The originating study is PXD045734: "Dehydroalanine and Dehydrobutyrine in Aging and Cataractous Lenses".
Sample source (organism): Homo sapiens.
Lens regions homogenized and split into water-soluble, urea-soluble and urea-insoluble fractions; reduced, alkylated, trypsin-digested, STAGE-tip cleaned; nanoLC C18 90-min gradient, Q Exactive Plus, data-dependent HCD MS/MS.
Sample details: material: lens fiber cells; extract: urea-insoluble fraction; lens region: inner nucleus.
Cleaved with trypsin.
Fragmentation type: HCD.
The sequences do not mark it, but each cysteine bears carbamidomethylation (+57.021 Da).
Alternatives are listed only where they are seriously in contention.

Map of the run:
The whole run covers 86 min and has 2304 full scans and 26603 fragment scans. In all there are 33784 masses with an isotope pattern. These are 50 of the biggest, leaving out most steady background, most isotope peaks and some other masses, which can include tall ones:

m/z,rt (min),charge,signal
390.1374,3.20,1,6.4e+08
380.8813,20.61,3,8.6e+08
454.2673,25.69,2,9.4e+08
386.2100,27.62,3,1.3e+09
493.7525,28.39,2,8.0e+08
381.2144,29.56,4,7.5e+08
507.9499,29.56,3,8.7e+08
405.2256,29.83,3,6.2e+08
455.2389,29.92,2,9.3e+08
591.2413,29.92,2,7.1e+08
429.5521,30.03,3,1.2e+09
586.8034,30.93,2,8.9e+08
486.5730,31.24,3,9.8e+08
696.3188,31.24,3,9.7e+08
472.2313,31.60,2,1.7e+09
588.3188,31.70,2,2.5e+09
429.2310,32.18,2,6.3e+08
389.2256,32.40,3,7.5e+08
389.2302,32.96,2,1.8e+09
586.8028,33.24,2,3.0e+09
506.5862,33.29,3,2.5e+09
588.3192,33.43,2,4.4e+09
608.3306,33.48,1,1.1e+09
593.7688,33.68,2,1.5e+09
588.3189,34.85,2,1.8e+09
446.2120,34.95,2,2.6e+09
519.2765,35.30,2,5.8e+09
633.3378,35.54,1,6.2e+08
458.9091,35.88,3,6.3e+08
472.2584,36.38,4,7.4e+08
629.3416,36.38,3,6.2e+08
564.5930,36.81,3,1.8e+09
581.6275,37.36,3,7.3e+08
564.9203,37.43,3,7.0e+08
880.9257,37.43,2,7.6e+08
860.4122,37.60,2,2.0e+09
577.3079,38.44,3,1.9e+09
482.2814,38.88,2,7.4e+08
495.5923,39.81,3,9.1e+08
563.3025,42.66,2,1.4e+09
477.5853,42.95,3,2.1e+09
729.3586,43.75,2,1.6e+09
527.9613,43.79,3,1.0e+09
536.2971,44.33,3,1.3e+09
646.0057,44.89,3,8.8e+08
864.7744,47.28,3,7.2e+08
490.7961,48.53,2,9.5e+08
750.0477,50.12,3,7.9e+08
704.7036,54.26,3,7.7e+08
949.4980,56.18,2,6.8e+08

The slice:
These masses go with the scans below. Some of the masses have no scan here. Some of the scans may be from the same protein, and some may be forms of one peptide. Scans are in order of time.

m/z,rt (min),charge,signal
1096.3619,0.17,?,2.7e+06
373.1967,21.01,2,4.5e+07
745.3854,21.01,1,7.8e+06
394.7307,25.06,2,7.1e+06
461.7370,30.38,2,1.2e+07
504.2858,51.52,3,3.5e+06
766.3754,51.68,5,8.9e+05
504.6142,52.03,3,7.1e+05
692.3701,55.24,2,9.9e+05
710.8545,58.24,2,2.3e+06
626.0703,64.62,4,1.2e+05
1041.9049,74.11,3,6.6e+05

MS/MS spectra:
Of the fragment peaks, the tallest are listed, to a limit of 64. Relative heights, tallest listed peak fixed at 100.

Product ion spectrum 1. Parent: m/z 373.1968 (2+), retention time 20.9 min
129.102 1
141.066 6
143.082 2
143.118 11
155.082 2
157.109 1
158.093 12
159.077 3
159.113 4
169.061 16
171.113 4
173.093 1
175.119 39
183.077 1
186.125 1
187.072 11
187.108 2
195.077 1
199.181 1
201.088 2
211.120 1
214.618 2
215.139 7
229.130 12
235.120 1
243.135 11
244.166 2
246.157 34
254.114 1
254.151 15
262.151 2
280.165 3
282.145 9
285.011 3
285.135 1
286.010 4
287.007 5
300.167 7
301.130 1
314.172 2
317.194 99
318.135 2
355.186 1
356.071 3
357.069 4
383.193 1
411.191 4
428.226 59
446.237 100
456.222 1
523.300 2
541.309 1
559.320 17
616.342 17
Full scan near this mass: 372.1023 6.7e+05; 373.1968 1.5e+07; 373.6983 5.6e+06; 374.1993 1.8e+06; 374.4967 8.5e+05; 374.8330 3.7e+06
Peak annotations: internal AA at 143.08, internal GL-CO at 143.12, y1-H2O at 157.11, y1-NH3 at 158.09, a2 at 159.08, b2-H2O at 169.06, internal GL at 171.11, internal EA-CO at 173.09, y1 at 175.12, internal EA-H2O at 183.08, b2 at 187.07, internal EA at 201.09, y4-H2O²⁺ at 214.62, internal LE-CO at 215.14, y2-NH3 at 229.13, internal LE at 243.14, y2 at 246.16, y5²⁺ at 280.17, b3-H2O at 282.15, y3-NH3 at 300.17, internal LEA at 314.17, y3 at 317.19, b4-H2O at 411.19, y4-H2O at 428.23, y4 at 446.24, y5-H2O at 541.31, y5 at 559.32, y6 at 616.34
Peptide call: EGLEAAR (99%)
Source protein: Betaine--homocysteine S-methyltransferase 1 (BHMT, Q93088)

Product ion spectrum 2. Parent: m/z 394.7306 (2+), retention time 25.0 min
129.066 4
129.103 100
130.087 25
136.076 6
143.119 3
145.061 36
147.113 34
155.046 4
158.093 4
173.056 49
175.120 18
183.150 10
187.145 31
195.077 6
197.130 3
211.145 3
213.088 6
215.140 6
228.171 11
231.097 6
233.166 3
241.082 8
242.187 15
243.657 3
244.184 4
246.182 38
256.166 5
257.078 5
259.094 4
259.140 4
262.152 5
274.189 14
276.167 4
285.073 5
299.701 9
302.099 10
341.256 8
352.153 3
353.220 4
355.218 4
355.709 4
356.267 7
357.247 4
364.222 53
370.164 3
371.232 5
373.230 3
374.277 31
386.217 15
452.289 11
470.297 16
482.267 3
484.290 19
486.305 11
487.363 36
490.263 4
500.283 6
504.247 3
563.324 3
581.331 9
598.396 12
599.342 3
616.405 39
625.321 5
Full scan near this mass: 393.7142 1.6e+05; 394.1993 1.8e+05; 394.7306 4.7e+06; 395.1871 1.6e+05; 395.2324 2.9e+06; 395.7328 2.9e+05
Peak annotations: y1-H2O at 129.10, y1-NH3 at 130.09, a2 at 145.06, y1 at 147.11, b2-H2O at 155.05, b2 at 173.06, y2-H2O at 228.17, internal LK at 242.19, y4²⁺ at 244.18, y2 at 246.18, b3-NH3 at 285.07, b3 at 302.10, internal LKV at 341.26, y3-H2O at 356.27, y3-NH3 at 357.25, internal Q(+0.98)LK at 371.23, y3 at 374.28, precursor-NH3²⁺ at 386.22, internal Q(+0.98)LKV at 470.30, y4 at 487.36, y5 at 616.41, b6-NH3 at 625.32
Peptide call: DGQ(+0.98)LKVK (40%) or DGQ(+0.98)KLVK (35%)
Two adjacent residues could be the other way round.

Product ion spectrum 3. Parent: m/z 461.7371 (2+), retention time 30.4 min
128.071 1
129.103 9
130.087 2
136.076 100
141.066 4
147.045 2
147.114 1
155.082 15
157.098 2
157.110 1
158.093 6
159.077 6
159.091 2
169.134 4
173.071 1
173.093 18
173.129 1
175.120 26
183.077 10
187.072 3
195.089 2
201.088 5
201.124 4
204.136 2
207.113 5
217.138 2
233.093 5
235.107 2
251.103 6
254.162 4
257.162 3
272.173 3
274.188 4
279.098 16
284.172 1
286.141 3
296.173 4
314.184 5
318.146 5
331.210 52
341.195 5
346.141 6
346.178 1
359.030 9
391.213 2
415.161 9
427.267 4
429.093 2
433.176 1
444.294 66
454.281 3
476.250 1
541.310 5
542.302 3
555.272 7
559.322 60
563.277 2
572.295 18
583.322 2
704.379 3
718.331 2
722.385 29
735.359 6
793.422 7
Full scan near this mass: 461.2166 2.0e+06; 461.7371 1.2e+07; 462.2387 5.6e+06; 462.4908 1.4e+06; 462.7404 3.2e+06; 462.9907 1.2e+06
Peak annotations: internal GV-CO at 129.10, imm(Y) at 136.08, internal GV at 157.10, y1-H2O at 157.11, y1-NH3 at 158.09, a2 at 173.09, y1 at 175.12, b2-H2O at 183.08, b2 at 201.09, internal AY-CO at 207.11, internal AY at 235.11, internal YN(+0.98)-CO at 251.10, y2-NH3 at 257.16, y2 at 274.19, internal YN(+0.98) at 279.10, internal N(+0.98)LG at 286.14, y3-NH3 at 314.18, y3 at 331.21, b3-H2O at 346.14, y4-NH3 at 427.27, y4 at 444.29, y5 at 559.32, y6 at 722.39, y7 at 793.42
Peptide call: EAYN(+0.98)LGVR (99%)
Source protein: Betaine--homocysteine S-methyltransferase 1 (BHMT, Q93088) (or a close relative)

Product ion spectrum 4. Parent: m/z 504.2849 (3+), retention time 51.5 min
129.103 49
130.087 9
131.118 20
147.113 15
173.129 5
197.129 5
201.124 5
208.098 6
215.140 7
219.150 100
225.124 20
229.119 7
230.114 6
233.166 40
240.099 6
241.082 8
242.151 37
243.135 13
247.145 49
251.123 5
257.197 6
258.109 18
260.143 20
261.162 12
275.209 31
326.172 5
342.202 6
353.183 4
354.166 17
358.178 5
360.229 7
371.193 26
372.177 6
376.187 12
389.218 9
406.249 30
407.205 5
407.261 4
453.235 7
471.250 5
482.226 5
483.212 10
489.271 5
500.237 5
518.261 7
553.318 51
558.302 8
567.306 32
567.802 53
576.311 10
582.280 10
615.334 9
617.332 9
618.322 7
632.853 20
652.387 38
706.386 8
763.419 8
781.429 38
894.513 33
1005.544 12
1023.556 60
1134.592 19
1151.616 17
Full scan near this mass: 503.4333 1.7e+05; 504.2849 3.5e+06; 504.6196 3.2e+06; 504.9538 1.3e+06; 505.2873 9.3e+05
Peak annotations: y1-H2O at 129.10, y1-NH3 at 130.09, y1 at 147.11, internal EV-CO at 201.12, internal Q(+0.98)L-CO at 215.14, a2 at 219.15, internal EV at 229.12, internal QQ(+0.98)-CO at 230.11, internal FL-CO at 233.17, internal LQ at 242.15, internal Q(+0.98)L at 243.14, b2 at 247.15, y2-H2O at 257.20, internal QQ(+0.98) at 258.11, internal MK at 260.14, internal FL at 261.16, y2 at 275.21, internal LEV at 342.20, internal Q(+0.98)LE-H2O at 354.17, internal EVF-H2O at 358.18, b3 at 360.23, internal LQQ(+0.98) at 371.19, internal Q(+0.98)LE at 372.18, internal EVF at 376.19, y3-NH3 at 389.22, y3 at 406.25, internal LEVF at 489.27, internal QQ(+0.98)LE at 500.24, internal FLQQ(+0.98) at 518.26, y4 at 553.32, y9-H2O²⁺ at 567.31, y9-NH3²⁺ at 567.80, y9²⁺ at 576.31, b5 at 617.33, y10²⁺ at 632.85, y5 at 652.39, y11²⁺ at 706.39, y6-H2O at 763.42, y6 at 781.43, y7 at 894.51, y8-H2O at 1005.54, y8 at 1023.56, y9-NH3 at 1134.59, y9 at 1151.62
Peptide call: VFLQQ(+0.98)LEVFMKK (95%)
Source protein: Betaine--homocysteine S-methyltransferase 1 (BHMT, Q93088)

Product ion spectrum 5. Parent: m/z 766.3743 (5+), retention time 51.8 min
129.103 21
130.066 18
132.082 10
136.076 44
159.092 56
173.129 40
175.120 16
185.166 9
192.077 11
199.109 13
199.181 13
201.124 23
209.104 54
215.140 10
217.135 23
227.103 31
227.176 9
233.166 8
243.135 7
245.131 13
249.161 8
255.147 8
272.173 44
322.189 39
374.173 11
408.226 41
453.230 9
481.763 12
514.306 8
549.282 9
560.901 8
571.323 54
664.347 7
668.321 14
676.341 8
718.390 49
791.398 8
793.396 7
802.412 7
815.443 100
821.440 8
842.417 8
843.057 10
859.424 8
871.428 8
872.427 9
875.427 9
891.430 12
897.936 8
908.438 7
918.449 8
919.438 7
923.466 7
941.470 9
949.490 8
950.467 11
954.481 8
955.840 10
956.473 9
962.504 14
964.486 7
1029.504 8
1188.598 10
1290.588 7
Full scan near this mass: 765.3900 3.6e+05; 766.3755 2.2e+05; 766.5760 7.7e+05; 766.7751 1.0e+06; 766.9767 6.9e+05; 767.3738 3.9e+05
Peak annotations: imm(Y) at 136.08, y1 at 175.12, internal TP at 199.11, b2 at 209.10, internal LE-CO at 215.14, internal PE at 227.10, internal LE at 243.14, internal LM at 245.13, y2-NH3 at 255.15, y2 at 272.17, b3 at 322.19, internal PEF at 374.17, y7²⁺ at 408.23, b4 at 453.23, y8²⁺ at 481.76, y4 at 514.31, y5 at 571.32, b6 at 668.32, y6 at 718.39, y7 at 815.44, b9 at 949.49, y8 at 962.50, y10 at 1188.60
Peptide call: AHLMSQPLAYHTPDCN(+0.98)KQGFIDLPEFPFGLEPR as its M+1 isotope (60%) or AHLMSQPLAYHTPDCNKQ(+0.98)GFIDLPEFPFGLEPR as its M+1 isotope (15%) or AHLMSQPLAYHTPDCN(+0.98)KQ(+0.98)GFIDLPEFPFGLEPR (10%)
A deamidated peptide is hard to tell from a heavier isotope of the unmodified one.
Source protein: Betaine--homocysteine S-methyltransferase 1 (BHMT, Q93088)

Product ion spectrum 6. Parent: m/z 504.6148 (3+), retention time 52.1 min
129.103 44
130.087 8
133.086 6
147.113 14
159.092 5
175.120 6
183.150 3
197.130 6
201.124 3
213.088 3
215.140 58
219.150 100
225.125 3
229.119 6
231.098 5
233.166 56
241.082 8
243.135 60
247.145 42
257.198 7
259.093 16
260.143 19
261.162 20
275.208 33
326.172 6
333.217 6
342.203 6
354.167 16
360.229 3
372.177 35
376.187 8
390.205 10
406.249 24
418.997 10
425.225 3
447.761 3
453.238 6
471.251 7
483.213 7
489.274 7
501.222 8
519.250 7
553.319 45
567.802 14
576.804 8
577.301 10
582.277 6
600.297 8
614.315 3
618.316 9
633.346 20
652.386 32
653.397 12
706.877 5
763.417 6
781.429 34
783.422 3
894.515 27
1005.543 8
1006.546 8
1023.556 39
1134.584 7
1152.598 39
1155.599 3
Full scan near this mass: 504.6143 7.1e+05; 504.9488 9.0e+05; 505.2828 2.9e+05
Against scan 4, the neutral mass is about 0.99 Da heavier. Recurring here: that scan's y1, y2, y3, y4, y5, y6, y7 and y8. Shifted by that mass, divided by the ion's charge: that scan's b5 to 618.32, y9 to 1152.60, y9²⁺ to 576.80, y10²⁺ to 633.35, y11²⁺ to 706.88.
Peak annotations: y1-H2O at 129.10, y1-NH3 at 130.09, y1 at 147.11, internal EV-CO at 201.12, internal LQ(+0.98)-CO at 215.14, a2 at 219.15, internal EV at 229.12, internal Q(+0.98)Q(+0.98)-CO at 231.10, internal FL-CO at 233.17, internal LQ(+0.98) at 243.14, b2 at 247.15, y2-H2O at 257.20, internal Q(+0.98)Q(+0.98) at 259.09, internal MK at 260.14, internal FL at 261.16, y2 at 275.21, internal LEV at 342.20, b3 at 360.23, internal LQ(+0.98)Q(+0.98) at 372.18, internal EVF at 376.19, internal FLQ(+0.98) at 390.21, y3 at 406.25, y7²⁺ at 447.76, b4 at 489.27, internal Q(+0.98)Q(+0.98)LE at 501.22, internal FLQ(+0.98)Q(+0.98) at 519.25, y4 at 553.32, y9-H2O²⁺ at 567.80, y9²⁺ at 576.80, y9²⁺ 13C at 577.30, b5 at 618.32, y10²⁺ at 633.35, y5 at 652.39, y11²⁺ at 706.88, y6-H2O at 763.42, y6 at 781.43, y7 at 894.52, y8-H2O at 1005.54, y8-H2O 13C at 1006.55, y8 at 1023.56, y9-H2O at 1134.58, y9 at 1152.60
Peptide call: VFLQ(+0.98)Q(+0.98)LEVFMKK (99%)
Source protein: Betaine--homocysteine S-methyltransferase 1 (BHMT, Q93088)

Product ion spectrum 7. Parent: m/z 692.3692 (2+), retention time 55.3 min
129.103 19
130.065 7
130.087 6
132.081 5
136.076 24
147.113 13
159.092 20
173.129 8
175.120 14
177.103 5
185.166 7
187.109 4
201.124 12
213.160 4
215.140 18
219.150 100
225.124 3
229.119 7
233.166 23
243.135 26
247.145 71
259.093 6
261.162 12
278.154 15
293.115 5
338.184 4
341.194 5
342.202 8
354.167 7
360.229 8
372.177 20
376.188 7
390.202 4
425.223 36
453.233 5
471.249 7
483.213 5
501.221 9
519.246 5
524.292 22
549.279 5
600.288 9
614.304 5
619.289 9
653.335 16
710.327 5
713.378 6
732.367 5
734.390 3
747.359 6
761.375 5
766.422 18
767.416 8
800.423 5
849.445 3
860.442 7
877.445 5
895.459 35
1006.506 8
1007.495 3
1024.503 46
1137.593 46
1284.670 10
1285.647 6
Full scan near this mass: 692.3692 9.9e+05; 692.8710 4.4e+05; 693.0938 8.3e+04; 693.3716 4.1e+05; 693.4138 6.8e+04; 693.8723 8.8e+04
Compared with scan 4, the neutral mass is about 127.11 Da lighter. The peaks in common include scan 4's b2, b3 and y1. Shifted by that mass: scan 4's y9 to 1024.50 (y8 here).
Peak annotations: y1-H2O at 129.10, y1-NH3 at 130.09, y1 at 147.11, internal EV-CO at 201.12, internal LQ(+0.98)-CO at 215.14, a2 at 219.15, internal EV at 229.12, internal FL-CO at 233.17, internal LQ(+0.98) at 243.14, b2 at 247.15, internal Q(+0.98)Q(+0.98) at 259.09, internal FL at 261.16, y2 at 278.15, internal LEV at 342.20, b3 at 360.23, internal LQ(+0.98)Q(+0.98) at 372.18, internal EVF at 376.19, internal FLQ(+0.98) at 390.20, y3 at 425.22, internal Q(+0.98)LEV at 471.25, internal Q(+0.98)Q(+0.98)LE at 501.22, internal FLQ(+0.98)Q(+0.98) at 519.25, y4 at 524.29, y5 at 653.34, y6 at 766.42, b7 at 860.44, y7-H2O at 877.45, y7 at 895.46, y8 at 1024.50, y9 at 1137.59, y10 at 1284.67
Peptide call: VFLQ(+0.98)Q(+0.98)LEVFMK (99%)
Source protein: Betaine--homocysteine S-methyltransferase 1 (BHMT, Q93088)

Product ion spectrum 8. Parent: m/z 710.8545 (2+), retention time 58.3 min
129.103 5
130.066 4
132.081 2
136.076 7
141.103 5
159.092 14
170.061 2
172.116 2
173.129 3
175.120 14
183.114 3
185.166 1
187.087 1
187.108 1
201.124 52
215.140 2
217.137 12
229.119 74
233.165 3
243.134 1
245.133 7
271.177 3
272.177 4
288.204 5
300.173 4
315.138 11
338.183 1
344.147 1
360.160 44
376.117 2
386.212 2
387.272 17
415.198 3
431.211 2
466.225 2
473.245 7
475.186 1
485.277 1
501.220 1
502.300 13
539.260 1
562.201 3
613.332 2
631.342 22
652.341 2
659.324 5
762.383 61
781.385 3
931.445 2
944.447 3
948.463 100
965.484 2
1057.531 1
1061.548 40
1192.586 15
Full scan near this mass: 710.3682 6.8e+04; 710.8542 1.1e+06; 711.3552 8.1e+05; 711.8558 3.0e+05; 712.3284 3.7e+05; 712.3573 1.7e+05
Peak annotations: imm(W) at 159.09, y1 at 175.12, a2 at 201.12, internal LM-CO at 217.14, b2 at 229.12, internal LM at 245.13, y2-NH3 at 271.18, internal LW-CO at 272.18, y2 at 288.20, internal LW at 300.17, internal EDV at 344.15, b3 at 360.16, internal MED at 376.12, y3 at 387.27, internal MLW at 431.21, y7-NH3²⁺ at 466.23, b4 at 473.25, internal MEDV at 475.19, y4-NH3 at 485.28, y4 at 502.30, internal WMED at 562.20, y5-H2O at 613.33, y5 at 631.34, b5 at 659.32, y6 at 762.38, y7-NH3 at 931.45, y7 at 948.46, y8 at 1061.55, y9 at 1192.59
Peptide call: DLMLWMEDVIR (99%)
Source protein: Spectrin beta chain, non-erythrocytic 1 (SPTBN1, Q01082)

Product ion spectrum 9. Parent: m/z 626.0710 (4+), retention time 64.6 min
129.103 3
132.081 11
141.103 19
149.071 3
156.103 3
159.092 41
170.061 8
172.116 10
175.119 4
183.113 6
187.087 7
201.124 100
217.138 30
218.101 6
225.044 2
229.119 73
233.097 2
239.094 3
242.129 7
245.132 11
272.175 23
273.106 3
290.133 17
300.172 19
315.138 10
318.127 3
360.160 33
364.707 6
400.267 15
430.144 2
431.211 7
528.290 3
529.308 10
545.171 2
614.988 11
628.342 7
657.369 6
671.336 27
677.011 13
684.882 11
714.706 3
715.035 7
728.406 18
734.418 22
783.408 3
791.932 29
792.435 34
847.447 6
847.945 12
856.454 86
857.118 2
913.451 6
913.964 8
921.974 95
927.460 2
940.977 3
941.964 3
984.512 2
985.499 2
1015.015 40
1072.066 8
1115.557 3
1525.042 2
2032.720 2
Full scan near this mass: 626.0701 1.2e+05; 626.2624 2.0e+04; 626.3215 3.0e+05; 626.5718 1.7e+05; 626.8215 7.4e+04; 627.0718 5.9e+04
Against scan 8, the neutral mass is about 1080.56 Da heavier. Recurring here: scan 8's b2, b3 and y1.
Peak annotations: imm(W) at 159.09, y1 at 175.12, a2 at 201.12, internal LM-CO at 217.14, b2 at 229.12, internal LM at 245.13, y2 at 272.18, internal WM-CO at 290.13, internal LW at 300.17, internal WM at 318.13, b3 at 360.16, y6²⁺ at 364.71, y3 at 400.27, internal MLW at 431.21, y13³⁺ at 528.29, y4 at 529.31, y15³⁺ at 614.99, y10²⁺ at 628.34, y5 at 657.37, y16³⁺ at 677.01, y11²⁺ at 684.88, y17³⁺ at 714.71, y17³⁺ 13C at 715.04, y6 at 728.41, y12²⁺ at 734.42, y13²⁺ at 791.93, y13²⁺ 13C at 792.44, y14-H2O²⁺ at 847.45, y14-NH3²⁺ at 847.95, y14²⁺ at 856.45, y15²⁺ at 921.97, y16²⁺ at 1015.02, b18²⁺ at 1115.56
Peptide call: DLMLWMEDVIRQ(+0.98)IEAQEKPR (95%)
Source protein: Spectrin beta chain, non-erythrocytic 1 (SPTBN1, Q01082)

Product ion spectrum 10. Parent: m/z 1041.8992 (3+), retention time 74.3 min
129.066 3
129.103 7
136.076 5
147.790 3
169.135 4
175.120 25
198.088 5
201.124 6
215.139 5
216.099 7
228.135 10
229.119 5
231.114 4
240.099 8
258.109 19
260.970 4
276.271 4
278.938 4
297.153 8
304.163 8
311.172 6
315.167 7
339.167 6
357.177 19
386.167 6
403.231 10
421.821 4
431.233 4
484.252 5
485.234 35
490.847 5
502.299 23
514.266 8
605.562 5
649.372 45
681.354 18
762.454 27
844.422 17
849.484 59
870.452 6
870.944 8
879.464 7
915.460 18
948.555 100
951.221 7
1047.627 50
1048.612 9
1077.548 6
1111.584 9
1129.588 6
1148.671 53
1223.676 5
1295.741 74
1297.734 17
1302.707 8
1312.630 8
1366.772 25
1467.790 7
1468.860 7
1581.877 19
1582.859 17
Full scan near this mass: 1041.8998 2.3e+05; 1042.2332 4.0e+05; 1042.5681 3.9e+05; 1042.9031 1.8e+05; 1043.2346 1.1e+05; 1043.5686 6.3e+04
Peak annotations: b2 at 129.07, imm(Y) at 136.08, y1 at 175.12, internal NT-H2O at 198.09, internal TV at 201.12, internal TI at 215.14, internal NT at 216.10, b3 at 228.14, internal VQ(+0.98) at 229.12, internal Q(+0.98)Q at 258.11, y2 at 304.16, internal VNT at 315.17, b4-H2O at 339.17, b4 at 357.18, y3 at 403.23, internal PVYA at 431.23, b5 at 485.23, y4 at 502.30, y5 at 649.37, b7 at 681.35, y6 at 762.45, b8 at 844.42, y7 at 849.48, b9 at 915.46, y8 at 948.56, y9 at 1047.63, b11-H2O at 1111.58, b11 at 1129.59, y10 at 1148.67, y11 at 1295.74, y12 at 1366.77, y14 at 1581.88
Peptide call: AGVQ(+0.98)QPVYATIGSGIVNTAFTVVSLFVVER (90%)
Source protein: Solute carrier family 2, facilitated glucose transporter member 1 (SLC2A1, P11166)

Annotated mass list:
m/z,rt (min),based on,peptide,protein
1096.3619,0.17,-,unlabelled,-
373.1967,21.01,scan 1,EGLEAAR,BHMT
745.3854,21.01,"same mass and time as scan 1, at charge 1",EGLEAAR,BHMT
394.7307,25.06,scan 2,DGQ(+0.98)LKVK (only a guess),-
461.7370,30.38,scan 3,EAYN(+0.98)LGVR,BHMT (or a close relative)
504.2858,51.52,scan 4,VFLQQ(+0.98)LEVFMKK,BHMT
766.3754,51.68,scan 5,AHLMSQPLAYHTPDCN(+0.98)KQGFIDLPEFPFGLEPR as its M+1 isotope (uncertain),BHMT
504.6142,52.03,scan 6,VFLQ(+0.98)Q(+0.98)LEVFMKK,BHMT
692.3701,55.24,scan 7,VFLQ(+0.98)Q(+0.98)LEVFMK,BHMT
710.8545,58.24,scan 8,DLMLWMEDVIR,SPTBN1
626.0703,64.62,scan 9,DLMLWMEDVIRQ(+0.98)IEAQEKPR,SPTBN1
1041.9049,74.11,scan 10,AGVQ(+0.98)QPVYATIGSGIVNTAFTVVSLFVVER,SLC2A1

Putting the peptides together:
- Scans 1, 3, 4, 5, 6 and 7: 5 peptides of Betaine--homocysteine S-methyltransferase 1 (BHMT, Q93088). These scans cover residues 140-151, 233-239, 242-274 and 287-294 of its 406 residues. 1 of the peptides could also come from a close relative.
- Scans 8 and 9: 2 peptides of Spectrin beta chain, non-erythrocytic 1 (SPTBN1, Q01082). These scans cover residues 1922-1941 of its 2364 residues.